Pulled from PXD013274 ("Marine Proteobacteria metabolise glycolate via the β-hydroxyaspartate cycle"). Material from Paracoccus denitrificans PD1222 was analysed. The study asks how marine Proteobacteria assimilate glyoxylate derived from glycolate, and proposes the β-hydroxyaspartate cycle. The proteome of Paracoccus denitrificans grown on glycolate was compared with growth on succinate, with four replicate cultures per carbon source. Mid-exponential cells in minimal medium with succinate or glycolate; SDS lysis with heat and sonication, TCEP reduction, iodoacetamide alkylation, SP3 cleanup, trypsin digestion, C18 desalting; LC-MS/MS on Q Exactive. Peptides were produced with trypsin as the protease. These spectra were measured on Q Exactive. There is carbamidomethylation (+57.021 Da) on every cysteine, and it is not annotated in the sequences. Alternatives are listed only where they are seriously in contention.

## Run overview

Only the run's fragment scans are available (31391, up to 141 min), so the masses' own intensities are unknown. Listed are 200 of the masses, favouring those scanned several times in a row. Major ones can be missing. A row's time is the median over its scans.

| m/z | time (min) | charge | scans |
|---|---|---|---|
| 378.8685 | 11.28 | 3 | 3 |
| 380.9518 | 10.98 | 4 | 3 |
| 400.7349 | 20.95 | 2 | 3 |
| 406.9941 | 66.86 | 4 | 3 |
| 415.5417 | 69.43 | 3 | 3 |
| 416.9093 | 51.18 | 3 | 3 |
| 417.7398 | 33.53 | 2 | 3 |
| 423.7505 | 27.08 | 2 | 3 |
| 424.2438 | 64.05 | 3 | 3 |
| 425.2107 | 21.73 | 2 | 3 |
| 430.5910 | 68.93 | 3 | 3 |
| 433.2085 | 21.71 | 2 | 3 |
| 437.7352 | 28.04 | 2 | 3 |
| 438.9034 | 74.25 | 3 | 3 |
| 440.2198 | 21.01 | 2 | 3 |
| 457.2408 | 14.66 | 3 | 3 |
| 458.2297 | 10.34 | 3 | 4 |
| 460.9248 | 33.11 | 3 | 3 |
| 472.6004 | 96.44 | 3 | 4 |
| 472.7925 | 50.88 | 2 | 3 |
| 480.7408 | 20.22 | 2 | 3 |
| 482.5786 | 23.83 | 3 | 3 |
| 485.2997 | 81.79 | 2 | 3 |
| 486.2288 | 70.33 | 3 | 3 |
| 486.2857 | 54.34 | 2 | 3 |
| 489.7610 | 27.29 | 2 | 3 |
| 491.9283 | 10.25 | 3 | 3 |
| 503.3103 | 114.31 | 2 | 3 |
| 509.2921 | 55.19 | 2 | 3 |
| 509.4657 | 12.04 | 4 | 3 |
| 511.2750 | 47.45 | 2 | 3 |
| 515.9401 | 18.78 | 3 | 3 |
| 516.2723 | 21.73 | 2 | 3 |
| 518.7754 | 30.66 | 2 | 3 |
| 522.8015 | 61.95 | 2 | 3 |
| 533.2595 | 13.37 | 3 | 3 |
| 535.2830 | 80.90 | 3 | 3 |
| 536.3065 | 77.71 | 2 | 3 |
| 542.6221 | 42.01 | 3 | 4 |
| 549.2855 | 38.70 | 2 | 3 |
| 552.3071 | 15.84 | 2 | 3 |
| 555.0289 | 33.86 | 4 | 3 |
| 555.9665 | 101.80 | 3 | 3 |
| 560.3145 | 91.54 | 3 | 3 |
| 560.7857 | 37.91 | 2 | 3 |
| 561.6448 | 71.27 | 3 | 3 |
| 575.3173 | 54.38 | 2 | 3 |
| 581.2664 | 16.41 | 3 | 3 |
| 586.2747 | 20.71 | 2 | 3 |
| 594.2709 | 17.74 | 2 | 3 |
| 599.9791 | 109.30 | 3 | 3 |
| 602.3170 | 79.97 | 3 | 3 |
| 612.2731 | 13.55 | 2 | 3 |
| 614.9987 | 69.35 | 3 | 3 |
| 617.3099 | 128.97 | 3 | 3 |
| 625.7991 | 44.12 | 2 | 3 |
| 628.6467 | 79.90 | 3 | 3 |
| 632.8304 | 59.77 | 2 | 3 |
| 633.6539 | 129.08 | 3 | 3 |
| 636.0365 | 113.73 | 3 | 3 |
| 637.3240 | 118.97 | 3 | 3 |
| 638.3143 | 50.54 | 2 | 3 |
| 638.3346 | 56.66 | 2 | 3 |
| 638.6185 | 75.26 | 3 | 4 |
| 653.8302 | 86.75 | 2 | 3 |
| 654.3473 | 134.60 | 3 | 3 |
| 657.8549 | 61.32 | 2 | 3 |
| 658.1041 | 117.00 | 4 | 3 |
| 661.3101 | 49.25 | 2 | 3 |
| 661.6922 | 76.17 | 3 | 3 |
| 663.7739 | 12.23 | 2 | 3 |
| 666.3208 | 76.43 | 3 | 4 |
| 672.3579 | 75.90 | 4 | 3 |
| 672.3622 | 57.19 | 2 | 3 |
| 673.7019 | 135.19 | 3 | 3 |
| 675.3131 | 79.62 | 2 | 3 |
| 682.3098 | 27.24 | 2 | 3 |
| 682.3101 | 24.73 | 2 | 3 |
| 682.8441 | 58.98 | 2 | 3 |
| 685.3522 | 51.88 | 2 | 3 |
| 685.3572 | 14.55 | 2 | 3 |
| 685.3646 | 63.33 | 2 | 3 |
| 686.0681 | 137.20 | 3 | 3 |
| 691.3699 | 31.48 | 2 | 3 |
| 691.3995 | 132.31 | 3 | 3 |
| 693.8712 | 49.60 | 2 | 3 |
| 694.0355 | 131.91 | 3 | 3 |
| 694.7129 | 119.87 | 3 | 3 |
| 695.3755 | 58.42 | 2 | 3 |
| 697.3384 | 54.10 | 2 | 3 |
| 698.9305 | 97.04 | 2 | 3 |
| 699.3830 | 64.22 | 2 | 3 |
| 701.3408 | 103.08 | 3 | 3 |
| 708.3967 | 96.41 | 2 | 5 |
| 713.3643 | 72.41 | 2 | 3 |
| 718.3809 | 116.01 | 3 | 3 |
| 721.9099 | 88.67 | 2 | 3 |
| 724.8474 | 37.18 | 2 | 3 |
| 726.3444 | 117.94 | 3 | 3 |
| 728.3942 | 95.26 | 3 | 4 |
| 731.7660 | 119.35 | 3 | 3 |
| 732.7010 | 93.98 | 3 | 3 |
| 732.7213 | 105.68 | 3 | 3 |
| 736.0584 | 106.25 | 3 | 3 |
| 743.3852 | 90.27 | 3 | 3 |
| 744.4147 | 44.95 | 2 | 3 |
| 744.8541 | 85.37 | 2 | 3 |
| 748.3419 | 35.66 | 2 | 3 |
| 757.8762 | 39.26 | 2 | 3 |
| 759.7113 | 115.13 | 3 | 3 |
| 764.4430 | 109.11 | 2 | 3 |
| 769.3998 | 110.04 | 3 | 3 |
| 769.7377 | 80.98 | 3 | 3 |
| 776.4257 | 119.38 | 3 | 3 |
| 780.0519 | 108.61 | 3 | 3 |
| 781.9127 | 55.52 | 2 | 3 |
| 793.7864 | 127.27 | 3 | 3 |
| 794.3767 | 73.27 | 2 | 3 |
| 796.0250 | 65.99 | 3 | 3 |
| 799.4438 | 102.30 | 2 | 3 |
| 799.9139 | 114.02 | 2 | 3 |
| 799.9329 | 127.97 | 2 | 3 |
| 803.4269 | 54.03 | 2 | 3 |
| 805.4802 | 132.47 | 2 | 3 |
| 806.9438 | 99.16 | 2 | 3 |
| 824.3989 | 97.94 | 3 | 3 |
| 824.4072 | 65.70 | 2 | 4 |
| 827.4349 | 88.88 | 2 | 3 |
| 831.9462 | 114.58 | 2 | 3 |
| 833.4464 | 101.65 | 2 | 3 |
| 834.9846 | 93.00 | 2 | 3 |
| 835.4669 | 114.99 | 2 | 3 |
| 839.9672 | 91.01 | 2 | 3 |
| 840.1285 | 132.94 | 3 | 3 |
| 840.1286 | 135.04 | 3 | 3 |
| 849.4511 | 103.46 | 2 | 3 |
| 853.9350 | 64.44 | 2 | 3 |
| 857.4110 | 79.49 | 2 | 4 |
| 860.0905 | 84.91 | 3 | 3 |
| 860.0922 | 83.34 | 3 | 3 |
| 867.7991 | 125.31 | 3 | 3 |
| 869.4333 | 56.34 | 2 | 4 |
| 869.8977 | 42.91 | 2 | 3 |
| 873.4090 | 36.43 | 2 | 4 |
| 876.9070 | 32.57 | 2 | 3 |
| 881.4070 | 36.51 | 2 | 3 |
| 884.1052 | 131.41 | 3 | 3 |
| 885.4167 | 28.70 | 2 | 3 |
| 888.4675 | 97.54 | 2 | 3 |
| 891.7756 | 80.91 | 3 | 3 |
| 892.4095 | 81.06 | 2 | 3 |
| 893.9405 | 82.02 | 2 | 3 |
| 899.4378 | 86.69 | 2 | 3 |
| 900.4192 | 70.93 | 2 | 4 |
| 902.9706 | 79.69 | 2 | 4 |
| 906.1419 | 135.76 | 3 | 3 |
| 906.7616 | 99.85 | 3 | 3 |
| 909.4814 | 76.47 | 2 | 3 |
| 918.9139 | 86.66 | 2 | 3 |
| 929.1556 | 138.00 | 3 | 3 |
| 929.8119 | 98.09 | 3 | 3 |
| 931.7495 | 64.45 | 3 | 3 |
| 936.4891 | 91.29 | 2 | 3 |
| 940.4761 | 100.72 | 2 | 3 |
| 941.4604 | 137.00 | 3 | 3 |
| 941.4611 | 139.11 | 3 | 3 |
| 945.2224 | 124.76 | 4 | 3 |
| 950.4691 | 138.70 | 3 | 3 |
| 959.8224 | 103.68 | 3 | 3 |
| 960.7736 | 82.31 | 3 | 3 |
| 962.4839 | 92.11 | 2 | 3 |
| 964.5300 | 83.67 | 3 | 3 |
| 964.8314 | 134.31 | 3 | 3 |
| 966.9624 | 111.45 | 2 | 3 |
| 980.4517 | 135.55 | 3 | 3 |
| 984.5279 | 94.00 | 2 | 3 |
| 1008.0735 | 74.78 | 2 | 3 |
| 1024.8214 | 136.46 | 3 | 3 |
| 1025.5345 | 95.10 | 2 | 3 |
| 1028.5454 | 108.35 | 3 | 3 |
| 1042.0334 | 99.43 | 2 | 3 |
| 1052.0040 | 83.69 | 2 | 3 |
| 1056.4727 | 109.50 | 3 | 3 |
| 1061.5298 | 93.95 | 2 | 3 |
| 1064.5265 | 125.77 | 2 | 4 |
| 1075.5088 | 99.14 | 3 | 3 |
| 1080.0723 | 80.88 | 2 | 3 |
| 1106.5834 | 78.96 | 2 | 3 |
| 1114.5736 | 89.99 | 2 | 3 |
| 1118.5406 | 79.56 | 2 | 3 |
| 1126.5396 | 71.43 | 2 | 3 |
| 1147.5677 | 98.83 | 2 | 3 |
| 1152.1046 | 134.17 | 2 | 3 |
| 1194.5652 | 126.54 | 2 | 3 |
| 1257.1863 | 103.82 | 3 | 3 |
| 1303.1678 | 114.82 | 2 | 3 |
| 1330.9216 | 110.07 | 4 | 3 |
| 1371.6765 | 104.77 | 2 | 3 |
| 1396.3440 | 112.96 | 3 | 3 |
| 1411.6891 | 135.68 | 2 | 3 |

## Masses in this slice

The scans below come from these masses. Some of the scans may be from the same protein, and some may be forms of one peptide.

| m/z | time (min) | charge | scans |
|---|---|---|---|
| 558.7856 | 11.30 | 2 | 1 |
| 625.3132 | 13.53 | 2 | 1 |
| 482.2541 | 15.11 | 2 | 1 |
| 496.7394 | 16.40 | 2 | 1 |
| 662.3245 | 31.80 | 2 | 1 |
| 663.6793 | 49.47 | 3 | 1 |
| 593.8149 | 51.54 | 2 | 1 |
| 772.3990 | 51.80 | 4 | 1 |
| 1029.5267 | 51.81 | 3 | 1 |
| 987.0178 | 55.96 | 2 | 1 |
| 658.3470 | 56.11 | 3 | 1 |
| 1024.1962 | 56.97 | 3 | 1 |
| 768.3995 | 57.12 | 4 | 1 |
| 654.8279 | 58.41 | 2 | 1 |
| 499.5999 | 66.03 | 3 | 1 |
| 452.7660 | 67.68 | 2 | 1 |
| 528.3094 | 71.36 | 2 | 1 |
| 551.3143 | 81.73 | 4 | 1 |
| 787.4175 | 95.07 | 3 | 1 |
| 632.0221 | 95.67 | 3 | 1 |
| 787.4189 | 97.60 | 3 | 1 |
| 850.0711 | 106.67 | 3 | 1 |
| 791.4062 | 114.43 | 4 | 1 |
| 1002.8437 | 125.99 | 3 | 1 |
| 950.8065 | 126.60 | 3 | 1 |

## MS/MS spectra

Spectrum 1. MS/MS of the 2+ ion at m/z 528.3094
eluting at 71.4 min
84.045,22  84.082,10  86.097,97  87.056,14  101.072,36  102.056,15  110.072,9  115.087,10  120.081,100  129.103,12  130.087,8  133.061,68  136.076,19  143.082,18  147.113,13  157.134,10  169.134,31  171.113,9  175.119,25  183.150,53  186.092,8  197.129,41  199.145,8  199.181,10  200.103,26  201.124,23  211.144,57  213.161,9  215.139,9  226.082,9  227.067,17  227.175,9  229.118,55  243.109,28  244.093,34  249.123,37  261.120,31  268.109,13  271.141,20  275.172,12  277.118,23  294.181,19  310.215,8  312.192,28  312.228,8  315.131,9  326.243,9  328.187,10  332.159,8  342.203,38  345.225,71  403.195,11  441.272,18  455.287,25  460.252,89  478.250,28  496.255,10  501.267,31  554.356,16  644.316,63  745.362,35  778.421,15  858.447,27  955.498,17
Matched peaks:
- 133.06: y1 +N
- 261.12: y2 +Q
- 332.16: y3 +A
- 403.20: y4 +A
- 229.12: b2 +VE
- 342.20: b3 +I
- 455.29: b4 +I
- 554.36: b5 +V
- 243.11: y2-H2O
- 244.09: y2-NH3
- 315.13: y3-NH3
- 201.12: a2
- 271.14: int AAQ
- 312.23: int IVV
- 326.24: int IIV
- 84.05: immonium E-H2O
- 86.10: immonium L/I
- 87.06: immonium N
- 101.07: immonium Q
- 102.06: immonium E
Proposed sequence: VEIIVVAAQN
Probability correct: 99%
From: Endoribonuclease L-PSP (Pden_3910, A1B8Y2)

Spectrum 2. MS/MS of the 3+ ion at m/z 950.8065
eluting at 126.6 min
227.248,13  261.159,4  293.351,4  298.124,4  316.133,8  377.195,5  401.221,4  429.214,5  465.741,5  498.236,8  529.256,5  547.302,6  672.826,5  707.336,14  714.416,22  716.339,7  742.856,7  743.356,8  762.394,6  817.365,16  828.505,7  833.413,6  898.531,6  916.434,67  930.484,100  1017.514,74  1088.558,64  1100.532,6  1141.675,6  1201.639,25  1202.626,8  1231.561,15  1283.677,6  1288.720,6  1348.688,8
Matched peaks:
- 377.20: y3 +AMR
- 547.30: y5 +GL
- 762.39: y7 +SQ
- 930.48: y9 +PA
- 465.74: y9++
- 1017.51: y10 +S
- 1088.56: y11 +A
- 1201.64: y12 +L
- 817.37: b7
- 916.43: b8 +V
- 1100.53: b10 +PS
- 1231.56: b11 +M
- 672.83: b12++ +L
- 716.34: b13++ +S
- 498.24: b9-H2O++
- 707.34: b13-H2O++
- 742.86: b14-H2O++
- 261.16: int FL
- 298.12: int PSM-H2O
- 316.13: int PSM
- 429.21: int PSML
- 743.36: b14-H2O++ isotope
Proposed sequence: AVTTCHFVPSMLSAFLASPASQGLAMR
Probability correct: 99%
From: Amino acid adenylation domain (Pden_2564, A1B557)

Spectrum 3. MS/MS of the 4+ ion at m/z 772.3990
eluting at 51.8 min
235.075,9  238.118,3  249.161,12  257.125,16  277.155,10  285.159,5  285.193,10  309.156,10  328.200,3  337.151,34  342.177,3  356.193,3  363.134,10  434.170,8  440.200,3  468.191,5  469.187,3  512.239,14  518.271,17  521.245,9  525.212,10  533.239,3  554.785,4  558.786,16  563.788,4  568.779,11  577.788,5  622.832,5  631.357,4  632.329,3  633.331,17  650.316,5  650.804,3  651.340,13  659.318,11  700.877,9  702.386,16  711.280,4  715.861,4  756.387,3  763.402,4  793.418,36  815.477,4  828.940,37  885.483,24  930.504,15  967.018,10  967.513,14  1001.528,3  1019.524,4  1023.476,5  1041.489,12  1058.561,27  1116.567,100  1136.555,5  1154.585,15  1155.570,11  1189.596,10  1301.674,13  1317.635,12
Matched peaks:
- 633.33: y5
- 1019.52: y9
- 1116.57: y10 +P
- 558.79: y10++
- 622.83: y11++ +K
- 1301.67: y12 +G
- 651.34: y12++
- 700.88: y13++ +V
- 793.42: y15++ +GQ
- 828.94: y16++ +A
- 885.48: y17++ +L
- 967.02: y18++ +Y
- 235.08: b2 +M[+15.9949]S
- 363.13: b3 +Q
- 434.17: b4 +A
- 533.24: b5 +V
- 1041.49: b10
- 521.25: b10++
- 1154.59: b11 +I
- 577.79: b11++
- 1317.64: b12 +Y
- 659.32: b12++
- 715.86: b13++ +L
- 756.39: y14-NH3++
- 1023.48: b10-H2O
- 512.24: b10-H2O++
- 1136.56: b11-H2O
- 568.78: b11-H2O++
- 650.32: b12-H2O++
- 650.80: b12-NH3++
- 249.16: int IY-CO
- 257.13: int QQ
- 277.16: int IY
- 285.16: int GQV
- 285.19: int VGK
- 342.18: int GQVG
- 356.19: int AGQV
- 967.51: y18++ isotope
Proposed sequence: M[+15.9949]SQAVVHNGTIYLAGQVGKPGETVTQQTR
Probability correct: 99%
From: Endoribonuclease L-PSP (Pden_3910, A1B8Y2)
Likely co-fragmented peptide: EPGAMGADIAIGSAQR/2 at m/z 772.38, with y5 518.27, y6 631.36, y8 815.48, y9 930.50, y11 1058.56, y12 1189.60

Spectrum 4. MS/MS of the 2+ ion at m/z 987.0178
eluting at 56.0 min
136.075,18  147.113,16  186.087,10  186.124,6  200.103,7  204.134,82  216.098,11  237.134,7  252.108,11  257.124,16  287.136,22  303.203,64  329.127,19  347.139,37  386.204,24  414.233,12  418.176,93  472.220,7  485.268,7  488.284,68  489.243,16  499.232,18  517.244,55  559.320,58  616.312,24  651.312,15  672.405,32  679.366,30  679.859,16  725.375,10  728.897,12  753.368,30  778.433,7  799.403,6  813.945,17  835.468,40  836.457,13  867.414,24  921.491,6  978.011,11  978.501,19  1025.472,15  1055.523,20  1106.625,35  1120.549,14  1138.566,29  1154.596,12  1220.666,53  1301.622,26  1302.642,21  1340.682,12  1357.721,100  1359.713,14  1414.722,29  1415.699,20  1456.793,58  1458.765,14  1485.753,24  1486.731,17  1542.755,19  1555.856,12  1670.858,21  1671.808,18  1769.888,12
Matched peaks:
- 147.11: y1 +K
- 204.13: y2 +G
- 303.20: y3 +V
- 488.28: y5 +GQ
- 559.32: y6 +A
- 672.41: y7 +L
- 835.47: y8 +Y
- 1106.63: y11 +GTI
- 1220.67: y12 +N
- 1357.72: y13 +H
- 679.37: y13++
- 1456.79: y14 +V
- 728.90: y14++
- 1555.86: y15 +V
- 778.43: y15++
- 813.95: y16++ +A
- 921.49: y18++ +SQ
- 347.14: b3 +MSQ
- 418.18: b4 +A
- 517.24: b5 +V
- 616.31: b6 +V
- 753.37: b7 +H
- 867.41: b8 +N
- 1025.47: b10 +GT
- 1138.57: b11 +I
- 1301.62: b12 +Y
- 651.31: b12++
- 1414.72: b13 +L
- 1485.75: b14 +A
- 1542.76: b15 +G
- 1769.89: b17 +QV
- 186.12: y2-H2O
- 414.23: y4-NH3
- 1340.68: y13-NH3
- 329.13: b3-H2O
- 499.23: b5-H2O
- 1120.55: b11-H2O
- 725.38: a7
- 978.01: prec-H2O++
- 978.50: prec-NH3++
- 186.09: int GQ
- 200.10: int QA
- 216.10: int SQ
- 237.13: int VH
- 252.11: int HN
- 257.12: int AGQ
- 287.14: int SQA
- 386.20: int SQAV
- 136.08: immonium Y
Proposed sequence: MSQAVVHNGTIYLAGQVGK
Probability correct: 99%
From: Endoribonuclease L-PSP (Pden_3910, A1B8Y2)

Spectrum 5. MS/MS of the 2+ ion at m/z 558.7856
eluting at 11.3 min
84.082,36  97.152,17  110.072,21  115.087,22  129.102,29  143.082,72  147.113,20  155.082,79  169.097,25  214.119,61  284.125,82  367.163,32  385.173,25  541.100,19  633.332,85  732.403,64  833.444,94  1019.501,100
Matched peaks:
- 633.33: y5
- 732.40: y6 +V
- 833.44: y7 +T
- 155.08: b2 +PG
- 284.13: b3 +E
- 385.17: b4 +T
- 367.16: b4-H2O
Proposed sequence: PGETVTQQTR
Probability correct: 99%
From: Endoribonuclease L-PSP (Pden_3910, A1B8Y2)

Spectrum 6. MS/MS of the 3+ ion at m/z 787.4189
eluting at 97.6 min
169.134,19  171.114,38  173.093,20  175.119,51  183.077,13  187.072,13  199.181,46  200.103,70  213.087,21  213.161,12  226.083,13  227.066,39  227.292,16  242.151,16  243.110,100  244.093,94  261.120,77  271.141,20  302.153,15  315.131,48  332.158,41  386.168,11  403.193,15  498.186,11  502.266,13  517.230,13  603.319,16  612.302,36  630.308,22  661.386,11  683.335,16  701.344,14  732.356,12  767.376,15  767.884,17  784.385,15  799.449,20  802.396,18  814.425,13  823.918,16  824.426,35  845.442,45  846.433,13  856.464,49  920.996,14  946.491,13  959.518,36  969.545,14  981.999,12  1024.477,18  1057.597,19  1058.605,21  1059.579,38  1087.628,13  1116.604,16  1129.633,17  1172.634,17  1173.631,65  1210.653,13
Compared with scan 1, the neutral mass is about 1304.63 Da heavier. Recurring here: scan 1's y2, y3 and y4.
Matched peaks:
- 261.12: y2 +QN
- 332.16: y3 +A
- 403.19: y4 +A
- 502.27: y5 +V
- 173.09: b2 +AT
- 517.23: b6
- 630.31: b7 +L
- 701.34: b8 +A
- 802.40: b9 +T
- 767.38: b15++
- 823.92: b16++ +I
- 243.11: y2-H2O
- 244.09: y2-NH3
- 315.13: y3-NH3
- 386.17: y4-NH3
- 612.30: b7-H2O
- 683.34: b8-H2O
- 784.39: b9-H2O
- 921.00: b18-H2O++
- 242.15: int VAA
- 271.14: int AAQ
- 603.32: int PDYKV
- 732.36: int PDYKVE
- 767.88: b15++ isotope
Proposed sequence: ATGESALATPDYKVEIIVVAAQN
Probability correct: 99%
From: Endoribonuclease L-PSP (Pden_3910, A1B8Y2)

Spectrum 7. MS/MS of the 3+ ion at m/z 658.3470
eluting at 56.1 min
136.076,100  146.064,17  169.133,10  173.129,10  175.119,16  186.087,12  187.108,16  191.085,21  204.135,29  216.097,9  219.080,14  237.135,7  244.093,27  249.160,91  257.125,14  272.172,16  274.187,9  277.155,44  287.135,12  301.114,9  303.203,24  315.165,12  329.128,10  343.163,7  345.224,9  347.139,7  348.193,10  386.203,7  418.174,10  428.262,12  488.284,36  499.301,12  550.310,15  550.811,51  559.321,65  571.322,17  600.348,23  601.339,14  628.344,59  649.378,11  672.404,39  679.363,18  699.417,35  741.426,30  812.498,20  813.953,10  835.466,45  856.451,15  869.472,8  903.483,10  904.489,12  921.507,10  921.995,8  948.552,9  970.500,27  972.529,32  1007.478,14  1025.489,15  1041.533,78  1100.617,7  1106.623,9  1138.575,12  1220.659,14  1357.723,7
The same neutral mass as scan 4, in a different charge state and at about the same time. Shared peaks include scan 4's y7, y8, y11, y12, y13, y13++, y16++ and y18++.
Matched peaks:
- 204.14: y2 +GK
- 303.20: y3 +V
- 488.28: y5 +GQ
- 559.32: y6 +A
- 672.40: y7 +L
- 835.47: y8 +Y
- 948.55: y9 +I
- 1106.62: y11 +GT
- 1220.66: y12 +N
- 1357.72: y13 +H
- 679.36: y13++
- 813.95: y16++ +AVV
- 921.51: y18++ +SQ
- 219.08: b2 +MS
- 347.14: b3 +Q
- 418.17: b4 +A
- 1025.49: b10
- 1138.58: b11 +I
- 187.11: y2-NH3
- 869.47: y17-NH3++
- 329.13: b3-H2O
- 1007.48: b10-H2O
- 191.09: a2
- 257.13: int AGQ
- 287.14: int SQA
- 348.19: int YLA
- 386.20: int SQAV
- 136.08: immonium Y
Proposed sequence: MSQAVVHNGTIYLAGQVGK
Probability correct: 99%
From: Endoribonuclease L-PSP (Pden_3910, A1B8Y2)

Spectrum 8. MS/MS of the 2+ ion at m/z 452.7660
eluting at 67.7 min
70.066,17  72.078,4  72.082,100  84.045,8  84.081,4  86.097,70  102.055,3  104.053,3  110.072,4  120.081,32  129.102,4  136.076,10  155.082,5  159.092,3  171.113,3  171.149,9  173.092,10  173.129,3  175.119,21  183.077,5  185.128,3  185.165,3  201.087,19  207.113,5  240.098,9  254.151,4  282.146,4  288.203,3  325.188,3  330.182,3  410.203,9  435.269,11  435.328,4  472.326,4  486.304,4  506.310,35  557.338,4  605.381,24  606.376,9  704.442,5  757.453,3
Matched peaks:
- 175.12: y1 +R
- 288.20: y2 +L
- 435.27: y3 +F
- 506.31: y4 +A
- 605.38: y5 +V
- 704.44: y6 +V
- 201.09: b2 +EA
- 183.08: b2-H2O
- 282.15: b3-H2O
- 102.06: a1
- 173.09: a2
- 171.11: int AV
- 72.08: immonium V
- 84.05: immonium E-H2O
- 86.10: immonium L/I
- 120.08: immonium F
Proposed sequence: EAVVAFLR
Probability correct: 99%
From: Amino acid adenylation domain (Pden_2564, A1B557)

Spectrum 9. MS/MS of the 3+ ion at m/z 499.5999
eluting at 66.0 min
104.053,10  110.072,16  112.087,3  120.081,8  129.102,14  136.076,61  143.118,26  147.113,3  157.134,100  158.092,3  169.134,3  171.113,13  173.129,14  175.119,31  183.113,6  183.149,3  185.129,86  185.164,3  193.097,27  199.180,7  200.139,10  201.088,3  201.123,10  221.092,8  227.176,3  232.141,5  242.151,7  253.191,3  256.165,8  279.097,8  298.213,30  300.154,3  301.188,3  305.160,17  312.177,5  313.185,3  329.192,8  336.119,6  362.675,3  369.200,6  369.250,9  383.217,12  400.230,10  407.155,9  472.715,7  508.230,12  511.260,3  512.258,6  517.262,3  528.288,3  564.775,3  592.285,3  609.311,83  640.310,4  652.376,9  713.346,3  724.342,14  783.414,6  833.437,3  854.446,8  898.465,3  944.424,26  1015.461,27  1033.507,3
Matched peaks:
- 175.12: y1 +R
- 312.18: y2 +H
- 383.22: y3 +A
- 512.26: y4 +E
- 609.31: y5 +P
- 305.16: y5++
- 724.34: y6 +D
- 362.68: y6++
- 944.42: y8 +GY
- 472.72: y8++
- 1015.46: y9 +A
- 508.23: y9++
- 564.78: y10++ +I
- 185.13: b2 +AL
- 298.21: b3 +L
- 369.25: b4 +A
- 158.09: y1-NH3
- 592.29: y5-NH3
- 157.13: a2
- 193.10: int GY-CO
- 199.18: int LL-CO
- 201.09: int EA
- 221.09: int GY
- 227.18: int LL
- 242.15: int IAG
- 256.17: int AIA
- 279.10: int YD
- 313.19: int AIAG
- 336.12: int GYD
- 407.16: int AGYD
- 110.07: immonium H
- 112.09: immonium R-NH3
- 136.08: immonium Y
Proposed sequence: ALLAIAGYDPEAHR
Probability correct: 99%
From: Amino acid adenylation domain (Pden_2564, A1B557)

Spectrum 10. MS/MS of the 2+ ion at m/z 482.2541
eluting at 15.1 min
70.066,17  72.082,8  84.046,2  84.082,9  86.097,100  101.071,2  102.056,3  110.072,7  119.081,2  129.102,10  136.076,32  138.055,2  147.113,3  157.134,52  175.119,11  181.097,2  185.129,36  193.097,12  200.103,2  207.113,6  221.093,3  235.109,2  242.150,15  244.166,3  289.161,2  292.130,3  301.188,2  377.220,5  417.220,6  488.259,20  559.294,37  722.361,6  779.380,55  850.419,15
Matched peaks:
- 175.12: y1 +R
- 289.16: y2 +N
- 417.22: y3 +Q
- 488.26: y4 +A
- 559.29: y5 +A
- 722.36: y6 +Y
- 779.38: y7 +G
- 850.42: y8 +A
- 185.13: b2 +LA
- 242.15: b3 +G
- 157.13: a2
- 193.10: int GY-CO
- 200.10: int AQ
- 207.11: int YA-CO
- 221.09: int GY
- 235.11: int YA
- 292.13: int AGY
- 84.05: immonium Q-NH3
- 86.10: immonium L/I
- 101.07: immonium Q
- 136.08: immonium Y
Proposed sequence: LAGYAAQNR
Probability correct: 99%
From: Amino acid adenylation domain (Pden_2564, A1B557)

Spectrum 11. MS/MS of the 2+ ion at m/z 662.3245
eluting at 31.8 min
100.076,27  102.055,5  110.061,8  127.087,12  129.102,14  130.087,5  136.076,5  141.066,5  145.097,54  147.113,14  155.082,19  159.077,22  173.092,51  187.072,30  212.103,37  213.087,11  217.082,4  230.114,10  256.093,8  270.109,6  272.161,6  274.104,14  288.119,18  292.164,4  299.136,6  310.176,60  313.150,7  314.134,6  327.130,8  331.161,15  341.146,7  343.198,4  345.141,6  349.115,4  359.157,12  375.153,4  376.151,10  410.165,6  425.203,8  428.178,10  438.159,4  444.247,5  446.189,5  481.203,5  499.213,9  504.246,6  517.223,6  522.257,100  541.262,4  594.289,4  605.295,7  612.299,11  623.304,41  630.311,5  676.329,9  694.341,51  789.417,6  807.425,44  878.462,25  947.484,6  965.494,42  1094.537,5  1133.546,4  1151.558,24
Compared with scan 6, this peptide measures about 1036.60 Da lighter. The peaks in common include that scan's b2, b6 and b7.
Matched peaks:
- 147.11: y1 +K
- 310.18: y2 +Y
- 425.20: y3 +D
- 522.26: y4 +P
- 623.30: y5 +T
- 694.34: y6 +A
- 807.43: y7 +L
- 878.46: y8 +A
- 965.49: y9 +S
- 1094.54: y10 +E
- 1151.56: y11 +G
- 173.09: b2 +AT
- 230.11: b3 +G
- 359.16: b4 +E
- 446.19: b5 +S
- 517.22: b6 +A
- 630.31: b7 +L
- 129.10: y1-H2O
- 130.09: y1-NH3
- 292.16: y2-H2O
- 504.25: y4-H2O
- 605.30: y5-H2O
- 676.33: y6-H2O
- 789.42: y7-H2O
- 947.48: y9-H2O
- 1133.55: y11-H2O
- 155.08: b2-H2O
- 212.10: b3-H2O
- 341.15: b4-H2O
- 428.18: b5-H2O
- 499.21: b6-H2O
- 612.30: b7-H2O
- 145.10: a2
- 331.16: a4
- 141.07: int TG-H2O
- 159.08: int TG
- 187.07: int GE
- 213.09: int PD
- 217.08: int ES
- 256.09: int GES-H2O
- 270.11: int TGE-H2O
- 272.16: int SAL
- 274.10: int GES
- 288.12: int TGE
- 314.13: int TPD
- 343.20: int SALA
- 345.14: int GESA
- 375.15: int TGES
- 376.15: int PDY
- 102.06: immonium E
- 136.08: immonium Y
Proposed sequence: ATGESALATPDYK
Probability correct: 99%
From: Endoribonuclease L-PSP (Pden_3910, A1B8Y2)

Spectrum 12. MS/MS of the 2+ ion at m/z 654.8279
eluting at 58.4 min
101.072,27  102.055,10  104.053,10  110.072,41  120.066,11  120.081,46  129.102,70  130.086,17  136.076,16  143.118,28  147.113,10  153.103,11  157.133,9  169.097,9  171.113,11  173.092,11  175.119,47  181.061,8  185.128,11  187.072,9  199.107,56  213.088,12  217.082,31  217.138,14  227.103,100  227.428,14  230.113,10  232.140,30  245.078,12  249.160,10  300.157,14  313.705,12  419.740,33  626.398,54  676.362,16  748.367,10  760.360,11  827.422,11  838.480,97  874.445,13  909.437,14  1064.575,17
Matched peaks:
- 175.12: y1 +R
- 626.40: y6
- 313.71: y6++
- 838.48: y8 +PD
- 419.74: y8++
- 1064.58: y10 +PE
- 245.08: b2 +DE
- 217.08: a2
- 102.06: immonium E
Proposed sequence: DEPEPDPVAALR
Probability correct: 50%
From: Amino acid adenylation domain (Pden_2564, A1B557), if the peptide is right

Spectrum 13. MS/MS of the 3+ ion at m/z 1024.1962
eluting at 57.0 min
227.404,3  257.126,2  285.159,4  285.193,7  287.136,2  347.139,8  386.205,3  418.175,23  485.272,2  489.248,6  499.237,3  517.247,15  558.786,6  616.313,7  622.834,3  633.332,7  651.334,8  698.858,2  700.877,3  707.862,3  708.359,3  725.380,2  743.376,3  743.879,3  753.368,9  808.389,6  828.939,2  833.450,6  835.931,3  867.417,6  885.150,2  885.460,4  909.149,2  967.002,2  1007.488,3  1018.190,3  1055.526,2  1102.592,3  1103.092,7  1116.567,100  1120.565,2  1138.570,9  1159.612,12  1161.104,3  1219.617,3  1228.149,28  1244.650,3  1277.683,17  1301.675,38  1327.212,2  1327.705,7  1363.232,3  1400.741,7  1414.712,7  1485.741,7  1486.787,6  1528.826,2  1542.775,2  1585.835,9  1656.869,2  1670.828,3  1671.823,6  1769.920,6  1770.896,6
Against scan 3, this peptide measures about 16.00 Da lighter. Recurring here: that scan's y10, y10++, y11++, y12, y12++, y13++, y16++ and y18++. Shifted by that mass, divided by the ion's charge: that scan's b3 to 347.14, b4 to 418.18, b5 to 517.25, b11 to 1138.57, b13++ to 707.86.
Matched peaks:
- 633.33: y5
- 833.45: y7 +TV
- 1116.57: y10 +PGE
- 558.79: y10++
- 1244.65: y11 +K
- 622.83: y11++
- 1301.68: y12 +G
- 651.33: y12++
- 1400.74: y13 +V
- 700.88: y13++
- 1528.83: y14 +Q
- 1585.84: y15 +G
- 1656.87: y16 +A
- 828.94: y16++
- 967.00: y18++ +YL
- 1102.59: y21++ +GTI
- 1159.61: y22++ +N
- 1228.15: y23++ +H
- 1277.68: y24++ +V
- 1327.21: y25++ +V
- 347.14: b3 +MSQ
- 418.18: b4 +A
- 517.25: b5 +V
- 616.31: b6 +V
- 753.37: b7 +H
- 867.42: b8 +N
- 1138.57: b11 +GTI
- 1414.71: b13 +YL
- 707.86: b13++
- 1485.74: b14 +A
- 743.38: b14++
- 1542.78: b15 +G
- 1670.83: b16 +Q
- 835.93: b16++
- 1769.92: b17 +V
- 885.46: b17++
- 1219.62: b24++
- 499.24: b5-H2O
- 1007.49: b10-H2O
- 1120.57: b11-H2O
- 698.86: b13-H2O++
- 1161.10: b23-H2O++
- 489.25: a5
- 725.38: a7
- 1018.19: prec-H2O+++
- 257.13: int QQ
- 285.19: int VGK
- 287.14: int SQA
- 386.21: int SQAV
- 708.36: b13++ isotope
- 743.88: b14++ isotope
- 1103.09: y21++ isotope
- 1327.71: y25++ isotope
Proposed sequence: MSQAVVHNGTIYLAGQVGKPGETVTQQTR
Probability correct: 99%
From: Endoribonuclease L-PSP (Pden_3910, A1B8Y2)

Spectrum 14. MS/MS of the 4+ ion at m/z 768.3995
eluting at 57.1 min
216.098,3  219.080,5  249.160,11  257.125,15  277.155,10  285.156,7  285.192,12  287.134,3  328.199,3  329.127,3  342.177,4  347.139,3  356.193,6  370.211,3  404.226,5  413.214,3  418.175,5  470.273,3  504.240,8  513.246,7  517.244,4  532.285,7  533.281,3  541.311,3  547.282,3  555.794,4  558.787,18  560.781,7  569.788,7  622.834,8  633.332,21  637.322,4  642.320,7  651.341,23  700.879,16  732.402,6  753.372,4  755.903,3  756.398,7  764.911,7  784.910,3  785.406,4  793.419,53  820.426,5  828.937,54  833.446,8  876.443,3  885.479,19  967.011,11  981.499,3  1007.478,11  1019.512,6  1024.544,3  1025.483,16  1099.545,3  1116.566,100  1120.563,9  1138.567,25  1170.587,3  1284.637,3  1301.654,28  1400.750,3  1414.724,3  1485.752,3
The same neutral mass as scan 13, at another charge and at about the same time. Recurring here: that scan's y10, y10++, y11++, y12++, y13, y13++, y16++ and y18++.
Matched peaks:
- 404.23: y3 +QTR
- 532.29: y4 +Q
- 633.33: y5 +T
- 732.40: y6 +V
- 833.45: y7 +T
- 1019.51: y9 +GE
- 1116.57: y10 +P
- 558.79: y10++
- 622.83: y11++ +K
- 651.34: y12++ +G
- 1400.75: y13 +V
- 700.88: y13++
- 764.91: y14++ +Q
- 793.42: y15++ +G
- 828.94: y16++ +A
- 885.48: y17++ +L
- 967.01: y18++ +Y
- 219.08: b2 +MS
- 347.14: b3 +Q
- 418.18: b4 +A
- 517.24: b5 +V
- 753.37: b7 +VH
- 1025.48: b10 +NGT
- 513.25: b10++
- 1138.57: b11 +I
- 569.79: b11++
- 1414.72: b13 +YL
- 1485.75: b14 +A
- 1099.55: y10-NH3
- 755.90: y14-H2O++
- 756.40: y14-NH3++
- 784.91: y15-NH3++
- 820.43: y16-NH3++
- 329.13: b3-H2O
- 1007.48: b10-H2O
- 504.24: b10-H2O++
- 1120.56: b11-H2O
- 560.78: b11-H2O++
- 642.32: b12-H2O++
- 876.44: b17-H2O++
- 216.10: int SQ
- 249.16: int IY-CO
- 257.13: int QQ
- 277.16: int IY
- 285.16: int GQV
- 285.19: int VGK
- 287.13: int SQA
- 342.18: int GQVG
- 356.19: int AGQV
- 370.21: int LAGQ
- 785.41: y15-NH3++ isotope
Proposed sequence: MSQAVVHNGTIYLAGQVGKPGETVTQQTR
Probability correct: 99%
From: Endoribonuclease L-PSP (Pden_3910, A1B8Y2)

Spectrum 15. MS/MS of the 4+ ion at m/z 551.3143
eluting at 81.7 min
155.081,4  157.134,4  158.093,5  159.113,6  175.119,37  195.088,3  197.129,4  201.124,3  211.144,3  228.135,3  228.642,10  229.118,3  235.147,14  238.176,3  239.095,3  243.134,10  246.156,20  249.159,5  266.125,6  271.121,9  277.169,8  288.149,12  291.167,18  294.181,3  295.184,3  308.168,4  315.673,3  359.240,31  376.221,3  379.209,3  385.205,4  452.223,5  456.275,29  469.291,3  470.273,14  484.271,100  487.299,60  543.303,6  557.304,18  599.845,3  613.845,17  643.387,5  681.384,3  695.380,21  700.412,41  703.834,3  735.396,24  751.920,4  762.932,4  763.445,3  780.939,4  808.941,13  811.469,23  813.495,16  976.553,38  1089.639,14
Matched peaks:
- 175.12: y1 +R
- 246.16: y2 +A
- 359.24: y3 +L
- 487.30: y4 +Q
- 643.39: y6 +GV
- 700.41: y7 +G
- 813.50: y8 +L
- 1089.64: y10 +LY
- 762.93: y15++
- 811.47: y16++ +P
- 288.15: b2 +MR
- 385.21: b3 +P
- 484.27: b4 +V
- 291.17: b5++ +P
- 735.40: b7 +PG
- 557.30: b11++
- 613.85: b12++ +L
- 695.38: b13++ +Y
- 751.92: b14++ +L
- 808.94: b16++ +GG
- 158.09: y1-NH3
- 469.29: y4-H2O
- 470.27: y4-NH3
- 271.12: b2-NH3
- 456.28: a4
- 155.08: int PG
- 195.09: int GH
- 197.13: int PV
- 228.14: int VQ
- 266.13: int AGH
- 294.18: int PVP
- 379.21: int LAGH
Proposed sequence: MRPVPPGLAGHLYLGGVQLAR
Probability correct: 99%
From: Amino acid adenylation domain (Pden_2564, A1B557)

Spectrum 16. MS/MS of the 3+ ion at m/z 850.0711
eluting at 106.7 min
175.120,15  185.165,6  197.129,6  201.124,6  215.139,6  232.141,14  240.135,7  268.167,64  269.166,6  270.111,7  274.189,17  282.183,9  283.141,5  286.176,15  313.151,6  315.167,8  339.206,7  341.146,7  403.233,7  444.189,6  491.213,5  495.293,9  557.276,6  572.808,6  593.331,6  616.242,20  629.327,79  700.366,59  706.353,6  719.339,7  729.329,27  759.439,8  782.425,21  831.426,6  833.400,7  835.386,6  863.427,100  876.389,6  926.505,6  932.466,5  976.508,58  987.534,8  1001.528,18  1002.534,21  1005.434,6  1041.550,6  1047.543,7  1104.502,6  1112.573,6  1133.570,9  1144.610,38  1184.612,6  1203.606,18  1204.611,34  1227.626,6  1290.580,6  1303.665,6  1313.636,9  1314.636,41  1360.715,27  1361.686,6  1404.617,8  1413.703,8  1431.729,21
Matched peaks:
- 175.12: y1 +R
- 274.19: y2 +V
- 403.23: y3 +E
- 629.33: y5 +PE
- 315.17: y5++
- 700.37: y6 +A
- 863.43: y7 +Y
- 976.51: y8 +L
- 1047.54: y9 +A
- 1144.61: y10 +P
- 572.81: y10++
- 270.11: b3 +GDP
- 341.15: b4 +A
- 616.24: b7 +SGM
- 729.33: b8 +I
- 876.39: b9 +F
- 1005.43: b10 +E
- 1104.50: b11 +V
- 1290.58: b13 +DA
- 1404.62: b14 +N
- 313.15: a4
- 282.18: int PAL
- 283.14: int ANP
- 491.21: int FEVD
- 557.28: int PASGMI
Proposed sequence: GDPASGMIFEVDANPALYAPEEVR
Probability correct: 99%
From: Amino acid adenylation domain (Pden_2564, A1B557)

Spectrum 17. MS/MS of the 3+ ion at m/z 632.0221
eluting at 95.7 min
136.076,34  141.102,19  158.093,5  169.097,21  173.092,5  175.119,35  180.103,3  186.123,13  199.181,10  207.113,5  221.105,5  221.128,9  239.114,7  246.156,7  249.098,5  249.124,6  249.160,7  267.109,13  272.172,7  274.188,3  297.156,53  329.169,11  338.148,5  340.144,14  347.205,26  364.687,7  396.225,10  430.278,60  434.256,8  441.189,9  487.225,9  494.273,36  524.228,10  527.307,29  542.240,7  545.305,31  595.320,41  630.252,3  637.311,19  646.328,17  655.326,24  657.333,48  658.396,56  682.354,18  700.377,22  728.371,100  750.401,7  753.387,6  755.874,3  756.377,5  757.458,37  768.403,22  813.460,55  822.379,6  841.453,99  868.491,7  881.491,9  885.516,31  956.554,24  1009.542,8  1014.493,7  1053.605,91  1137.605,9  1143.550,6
Matched peaks:
- 175.12: y1 +R
- 274.19: y2 +V
- 430.28: y4 +GV
- 545.31: y5 +D
- 658.40: y6 +L
- 757.46: y7 +V
- 885.52: y8 +Q
- 956.55: y9 +A
- 1053.61: y10 +P
- 527.31: y10++
- 487.23: b5
- 657.33: b7 +LG
- 329.17: b7++
- 728.37: b8 +A
- 364.69: b8++
- 841.45: b9 +L
- 1009.54: b11 +PA
- 1137.61: b12 +Q
- 158.09: y1-NH3
- 868.49: y8-NH3
- 434.26: y8-H2O++
- 700.38: a8
- 813.46: a9
- 141.10: int PA-CO
- 169.10: int PA
- 297.16: int PAQ
- 396.23: int PAQV
Proposed sequence: RGDSALGALPAQVLDGVVR
Probability correct: 99%
From: Amino acid adenylation domain (Pden_2564, A1B557)
Likely co-fragmented peptide: AMHTTLILYAEHEFNASTFTAR/4 at m/z 631.82, with y2 246.16, b3 340.14, y3 347.21, b4 441.19, y4 494.27, b5 542.24, y5 595.32, b6 655.33, y6 682.35, y7 753.39, b7 768.40, b8 881.49, y10 1143.55

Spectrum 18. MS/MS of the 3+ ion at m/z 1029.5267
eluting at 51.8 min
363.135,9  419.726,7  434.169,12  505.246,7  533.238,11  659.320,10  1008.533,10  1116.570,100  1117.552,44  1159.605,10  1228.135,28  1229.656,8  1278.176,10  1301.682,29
Same neutral mass as scan 3, at another charge and at about the same time. Recurring here: that scan's b3, b4, b5, b12++, y10 and y12.
Matched peaks:
- 1116.57: y10
- 1301.68: y12 +GK
- 1159.61: y22++
- 1228.14: y23++ +H
- 363.14: b3 +M[+15.9949]SQ
- 434.17: b4 +A
- 533.24: b5 +V
- 659.32: b12++
- 505.25: a5
Proposed sequence: M[+15.9949]SQAVVHNGTIYLAGQVGKPGETVTQQTR
Probability correct: 90%
From: Endoribonuclease L-PSP (Pden_3910, A1B8Y2)

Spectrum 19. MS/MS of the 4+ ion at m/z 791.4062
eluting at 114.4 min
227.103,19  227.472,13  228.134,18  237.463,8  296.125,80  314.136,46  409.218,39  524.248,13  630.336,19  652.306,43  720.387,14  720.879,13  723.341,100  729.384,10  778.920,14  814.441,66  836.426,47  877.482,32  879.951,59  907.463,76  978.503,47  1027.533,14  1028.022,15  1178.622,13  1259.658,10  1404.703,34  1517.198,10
Matched peaks:
- 409.22: y3 +YAR
- 524.25: y4 +D
- 652.31: y5 +Q
- 723.34: y6 +A
- 836.43: y7 +L
- 907.46: y8 +A
- 978.50: y9 +A
- 1178.62: y11 +SL
- 1404.70: y13 +PE
- 877.48: b7
- 1259.66: b11
- 630.34: b11++
- 729.38: b13++ +PT
- 778.92: b14++ +V
- 814.44: b15++ +A
- 879.95: b16++ +M
- 720.39: b13-H2O++
- 720.88: b13-NH3++
- 1027.53: b19-H2O++
- 1028.02: b19-NH3++
- 227.10: int PE
- 296.13: int DPT-H2O
- 314.14: int DPT
Proposed sequence: RVWGLQHPGLDPTVAMPESLAALAQDYAR
Probability correct: 99%
From: Amino acid adenylation domain (Pden_2564, A1B557)

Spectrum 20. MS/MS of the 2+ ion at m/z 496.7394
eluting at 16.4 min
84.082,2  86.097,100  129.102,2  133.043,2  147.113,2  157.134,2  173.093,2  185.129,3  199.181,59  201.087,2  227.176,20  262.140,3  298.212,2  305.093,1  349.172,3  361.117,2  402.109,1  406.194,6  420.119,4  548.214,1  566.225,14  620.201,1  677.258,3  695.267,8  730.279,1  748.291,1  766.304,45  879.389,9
Matched peaks:
- 147.11: y1 +K
- 262.14: y2 +D
- 349.17: y3 +S
- 406.19: y4 +G
- 566.23: y5 +C
- 695.27: y6 +E
- 766.30: y7 +A
- 879.39: y8 +L
- 227.18: b2 +LL
- 298.21: b3 +A
- 129.10: y1-H2O
- 548.21: y5-H2O
- 677.26: y6-H2O
- 748.29: y7-H2O
- 199.18: a2
- 157.13: int LA-CO
- 173.09: int AE-CO
- 185.13: int LA
- 201.09: int AE
- 305.09: int CGS
- 361.12: int AEC
- 420.12: int CGSD
- 84.08: immonium K-NH3
- 86.10: immonium L/I
- 133.04: immonium C(cam)
Proposed sequence: LLAECGSDK
Probability correct: 99%
From: Endoribonuclease L-PSP (Pden_3910, A1B8Y2)

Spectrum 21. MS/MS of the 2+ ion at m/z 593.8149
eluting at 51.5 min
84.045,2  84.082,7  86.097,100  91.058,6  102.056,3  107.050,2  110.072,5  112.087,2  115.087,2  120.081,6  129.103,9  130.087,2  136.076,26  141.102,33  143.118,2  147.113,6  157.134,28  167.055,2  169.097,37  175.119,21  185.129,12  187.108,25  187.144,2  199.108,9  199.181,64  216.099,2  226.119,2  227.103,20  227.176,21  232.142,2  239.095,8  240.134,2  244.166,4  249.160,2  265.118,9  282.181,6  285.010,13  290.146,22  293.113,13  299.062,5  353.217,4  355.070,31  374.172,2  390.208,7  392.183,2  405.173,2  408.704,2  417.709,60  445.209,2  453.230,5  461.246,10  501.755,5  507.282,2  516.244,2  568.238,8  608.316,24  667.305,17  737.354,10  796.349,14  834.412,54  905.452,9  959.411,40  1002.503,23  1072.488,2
Matched peaks:
- 175.12: y1 +R
- 232.14: y2 +G
- 390.21: y4 +AS
- 461.25: y5 +A
- 608.32: y6 +F
- 737.35: y7 +E
- 834.41: y8 +P
- 417.71: y8++
- 905.45: y9 +A
- 453.23: y9++
- 1002.50: y10 +P
- 501.76: y10++
- 185.13: b2 +AL
- 282.18: b3 +P
- 353.22: b4 +A
- 408.70: y8-H2O++
- 157.13: a2
- 141.10: int PA-CO
- 169.10: int PA
- 199.11: int PE-CO
- 216.10: int ASG
- 227.10: int PE
- 374.17: int PEF
- 445.21: int APEF
- 516.24: int PEFAA
- 84.05: immonium E-H2O
- 86.10: immonium L/I
- 102.06: immonium E
- 112.09: immonium R-NH3
- 120.08: immonium F
Proposed sequence: ALPAPEFAASGR
Probability correct: 99%
From: Amino acid adenylation domain (Pden_2564, A1B557)

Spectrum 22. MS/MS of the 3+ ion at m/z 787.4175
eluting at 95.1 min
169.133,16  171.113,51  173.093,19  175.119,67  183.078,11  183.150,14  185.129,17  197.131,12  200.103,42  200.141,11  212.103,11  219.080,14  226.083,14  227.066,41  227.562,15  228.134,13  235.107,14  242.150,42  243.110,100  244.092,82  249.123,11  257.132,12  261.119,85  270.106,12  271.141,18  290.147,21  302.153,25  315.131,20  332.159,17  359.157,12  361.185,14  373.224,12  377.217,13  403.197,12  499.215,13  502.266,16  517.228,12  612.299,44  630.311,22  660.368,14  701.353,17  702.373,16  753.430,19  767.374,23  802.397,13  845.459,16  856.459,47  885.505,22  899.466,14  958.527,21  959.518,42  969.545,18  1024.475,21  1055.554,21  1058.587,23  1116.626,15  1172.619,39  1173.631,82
The same precursor as scan 6, but 3 min earlier. The peaks in common include that scan's b7, b8, b9, b15++, y2, y3, y4 and y5.
Matched peaks:
- 261.12: y2 +QN
- 332.16: y3 +A
- 403.20: y4 +A
- 502.27: y5 +V
- 173.09: b2 +AT
- 359.16: b4 +GE
- 517.23: b6 +SA
- 630.31: b7 +L
- 701.35: b8 +A
- 802.40: b9 +T
- 767.37: b15++
- 243.11: y2-H2O
- 244.09: y2-NH3
- 315.13: y3-NH3
- 212.10: b3-H2O
- 499.22: b6-H2O
- 612.30: b7-H2O
- 242.15: int VAA
- 271.14: int AAQ
Proposed sequence: ATGESALATPDYKVEIIVVAAQN
Probability correct: 99%
From: Endoribonuclease L-PSP (Pden_3910, A1B8Y2)

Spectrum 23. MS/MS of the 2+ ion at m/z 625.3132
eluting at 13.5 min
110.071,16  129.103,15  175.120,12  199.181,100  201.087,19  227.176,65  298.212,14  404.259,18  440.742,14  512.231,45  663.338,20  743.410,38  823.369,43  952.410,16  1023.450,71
Against scan 20, this peptide measures about 257.15 Da heavier. The peaks in common include scan 20's b2 and b3. Moved by the same mass: scan 20's y1 to 404.26 (y3 here), y4 to 663.34 (y6 here), y5 to 823.37 (y7 here), y6 to 952.41 (y8 here), y7 to 1023.45 (y9 here).
Matched peaks:
- 175.12: y1 +R
- 404.26: y3 +KT
- 663.34: y6 +GSD
- 823.37: y7 +C
- 952.41: y8 +E
- 1023.45: y9 +A
- 512.23: y9++
- 227.18: b2 +LL
- 298.21: b3 +A
- 199.18: a2
- 201.09: int AE
Proposed sequence: LLAECGSDKTR
Probability correct: 99%
From: Endoribonuclease L-PSP (Pden_3910, A1B8Y2)

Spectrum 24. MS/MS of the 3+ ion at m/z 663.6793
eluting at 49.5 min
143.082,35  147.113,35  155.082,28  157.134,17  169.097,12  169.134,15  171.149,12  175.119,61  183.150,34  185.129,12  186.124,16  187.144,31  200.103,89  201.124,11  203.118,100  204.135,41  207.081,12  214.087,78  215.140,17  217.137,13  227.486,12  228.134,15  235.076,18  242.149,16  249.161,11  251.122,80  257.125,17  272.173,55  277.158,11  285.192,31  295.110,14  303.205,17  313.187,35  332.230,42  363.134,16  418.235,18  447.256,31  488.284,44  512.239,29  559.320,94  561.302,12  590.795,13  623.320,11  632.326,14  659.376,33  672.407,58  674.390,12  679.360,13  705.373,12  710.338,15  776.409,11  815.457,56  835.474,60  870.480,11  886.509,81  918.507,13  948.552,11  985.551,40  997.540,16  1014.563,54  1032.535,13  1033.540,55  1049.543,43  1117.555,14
Compared with scan 4, this peptide measures about 16.00 Da heavier. Recurring here: that scan's y1, y2, y3, y5, y6, y7, y8 and y13++. Shifted by that mass: scan 4's b3 to 363.13.
Matched peaks:
- 147.11: y1 +K
- 204.14: y2 +G
- 303.21: y3 +V
- 488.28: y5 +GQ
- 559.32: y6 +A
- 672.41: y7 +L
- 835.47: y8 +Y
- 418.24: y8++
- 948.55: y9 +I
- 679.36: y13++
- 235.08: b2 +M[+15.9949]S
- 363.13: b3 +Q
- 186.12: y2-H2O
- 285.19: y3-H2O
- 705.37: b7-CH4SO
- 512.24: b10-H2O++
- 207.08: a2
- 242.15: int LAG
- 257.13: int AGQ
Proposed sequence: M[+15.9949]SQAVVHNGTIYLAGQVGK
Probability correct: 99%
From: Endoribonuclease L-PSP (Pden_3910, A1B8Y2)

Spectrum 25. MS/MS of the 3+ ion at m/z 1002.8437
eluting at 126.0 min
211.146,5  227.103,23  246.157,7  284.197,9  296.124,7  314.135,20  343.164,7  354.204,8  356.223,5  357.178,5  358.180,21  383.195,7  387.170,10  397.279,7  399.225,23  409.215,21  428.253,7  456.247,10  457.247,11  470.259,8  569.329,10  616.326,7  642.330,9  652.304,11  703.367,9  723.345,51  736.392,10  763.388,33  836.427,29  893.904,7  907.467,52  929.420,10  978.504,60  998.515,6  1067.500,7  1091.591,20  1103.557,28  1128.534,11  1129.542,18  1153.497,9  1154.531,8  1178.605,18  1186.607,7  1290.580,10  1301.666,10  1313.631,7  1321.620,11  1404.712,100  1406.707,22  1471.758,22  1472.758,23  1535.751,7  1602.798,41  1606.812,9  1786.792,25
Relative to scan 19, this peptide measures about 156.09 Da lighter. Recurring here: that scan's y3, y5, y6, y7, y8, y9, y11 and y13. Shifted by that mass, divided by the ion's charge: that scan's b11 to 1103.56 (b10 here), b15++ to 736.39 (b14++ here).
Matched peaks:
- 246.16: y2 +AR
- 409.22: y3 +Y
- 652.30: y5 +QD
- 723.35: y6 +A
- 836.43: y7 +L
- 907.47: y8 +A
- 978.50: y9 +A
- 1091.59: y10 +L
- 1178.61: y11 +S
- 1404.71: y13 +PE
- 1535.75: y14 +M
- 1606.81: y15 +A
- 1103.56: b10
- 1301.67: b12 +PT
- 1471.76: b14 +VA
- 736.39: b14++
- 1602.80: b15 +M
- 703.37: b6-H2O
- 642.33: b12-H2O++
- 227.10: int PE
- 296.12: int DPT-H2O
- 314.14: int DPT
- 383.20: int PGLD
- 1472.76: b14 isotope
Proposed sequence: VWGLQHPGLDPTVAMPESLAALAQDYAR
Probability correct: 99%
From: Amino acid adenylation domain (Pden_2564, A1B557)

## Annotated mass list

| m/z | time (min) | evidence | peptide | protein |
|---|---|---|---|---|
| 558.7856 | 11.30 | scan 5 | PGETVTQQTR | Endoribonuclease L-PSP (A1B8Y2) |
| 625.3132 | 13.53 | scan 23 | LLAECGSDKTR | Endoribonuclease L-PSP (A1B8Y2) |
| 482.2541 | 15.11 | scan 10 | LAGYAAQNR | Amino acid adenylation domain (A1B557) |
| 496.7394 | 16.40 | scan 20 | LLAECGSDK | Endoribonuclease L-PSP (A1B8Y2) |
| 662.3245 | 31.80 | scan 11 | ATGESALATPDYK | Endoribonuclease L-PSP (A1B8Y2) |
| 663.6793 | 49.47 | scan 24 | M[+15.9949]SQAVVHNGTIYLAGQVGK | Endoribonuclease L-PSP (A1B8Y2) |
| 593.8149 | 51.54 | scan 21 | ALPAPEFAASGR | Amino acid adenylation domain (A1B557) |
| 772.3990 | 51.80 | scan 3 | M[+15.9949]SQAVVHNGTIYLAGQVGKPGETVTQQTR | Endoribonuclease L-PSP (A1B8Y2) |
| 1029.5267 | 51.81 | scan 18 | M[+15.9949]SQAVVHNGTIYLAGQVGKPGETVTQQTR | Endoribonuclease L-PSP (A1B8Y2) |
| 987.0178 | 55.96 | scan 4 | MSQAVVHNGTIYLAGQVGK | Endoribonuclease L-PSP (A1B8Y2) |
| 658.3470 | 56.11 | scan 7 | MSQAVVHNGTIYLAGQVGK | Endoribonuclease L-PSP (A1B8Y2) |
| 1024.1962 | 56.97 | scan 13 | MSQAVVHNGTIYLAGQVGKPGETVTQQTR | Endoribonuclease L-PSP (A1B8Y2) |
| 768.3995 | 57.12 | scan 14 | MSQAVVHNGTIYLAGQVGKPGETVTQQTR | Endoribonuclease L-PSP (A1B8Y2) |
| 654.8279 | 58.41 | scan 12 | DEPEPDPVAALR (only a guess) | Amino acid adenylation domain (A1B557), if the peptide is right |
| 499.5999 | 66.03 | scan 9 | ALLAIAGYDPEAHR | Amino acid adenylation domain (A1B557) |
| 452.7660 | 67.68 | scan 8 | EAVVAFLR | Amino acid adenylation domain (A1B557) |
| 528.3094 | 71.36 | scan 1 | VEIIVVAAQN | Endoribonuclease L-PSP (A1B8Y2) |
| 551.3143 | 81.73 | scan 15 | MRPVPPGLAGHLYLGGVQLAR | Amino acid adenylation domain (A1B557) |
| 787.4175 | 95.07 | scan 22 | ATGESALATPDYKVEIIVVAAQN | Endoribonuclease L-PSP (A1B8Y2) |
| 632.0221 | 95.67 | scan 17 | RGDSALGALPAQVLDGVVR | Amino acid adenylation domain (A1B557) |
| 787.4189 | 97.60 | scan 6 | ATGESALATPDYKVEIIVVAAQN | Endoribonuclease L-PSP (A1B8Y2) |
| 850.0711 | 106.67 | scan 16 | GDPASGMIFEVDANPALYAPEEVR | Amino acid adenylation domain (A1B557) |
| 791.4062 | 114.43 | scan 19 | RVWGLQHPGLDPTVAMPESLAALAQDYAR | Amino acid adenylation domain (A1B557) |
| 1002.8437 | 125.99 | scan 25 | VWGLQHPGLDPTVAMPESLAALAQDYAR | Amino acid adenylation domain (A1B557) |
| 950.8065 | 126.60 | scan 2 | AVTTCHFVPSMLSAFLASPASQGLAMR | Amino acid adenylation domain (A1B557) |

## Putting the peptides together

- Scans 1, 3, 4, 5, 6, 7, 11, 13, 14, 18, 20, 22, 23 and 24: 8 peptides of Endoribonuclease L-PSP (Pden_3910, A1B8Y2). These scans cover residues 13-41, 50-60 and 94-116 of its 116 residues.
- Scans 2, 8, 9, 10, 15, 16, 17, 19, 21 and 25: 10 peptides of Amino acid adenylation domain (Pden_2564, A1B557). These scans cover residues 258-266, 404-427, 701-727, 797-817, 952-963, 1087-1115, 1180-1193 and 1199-1225 of its 1304 residues. Scan 12 may belong here too.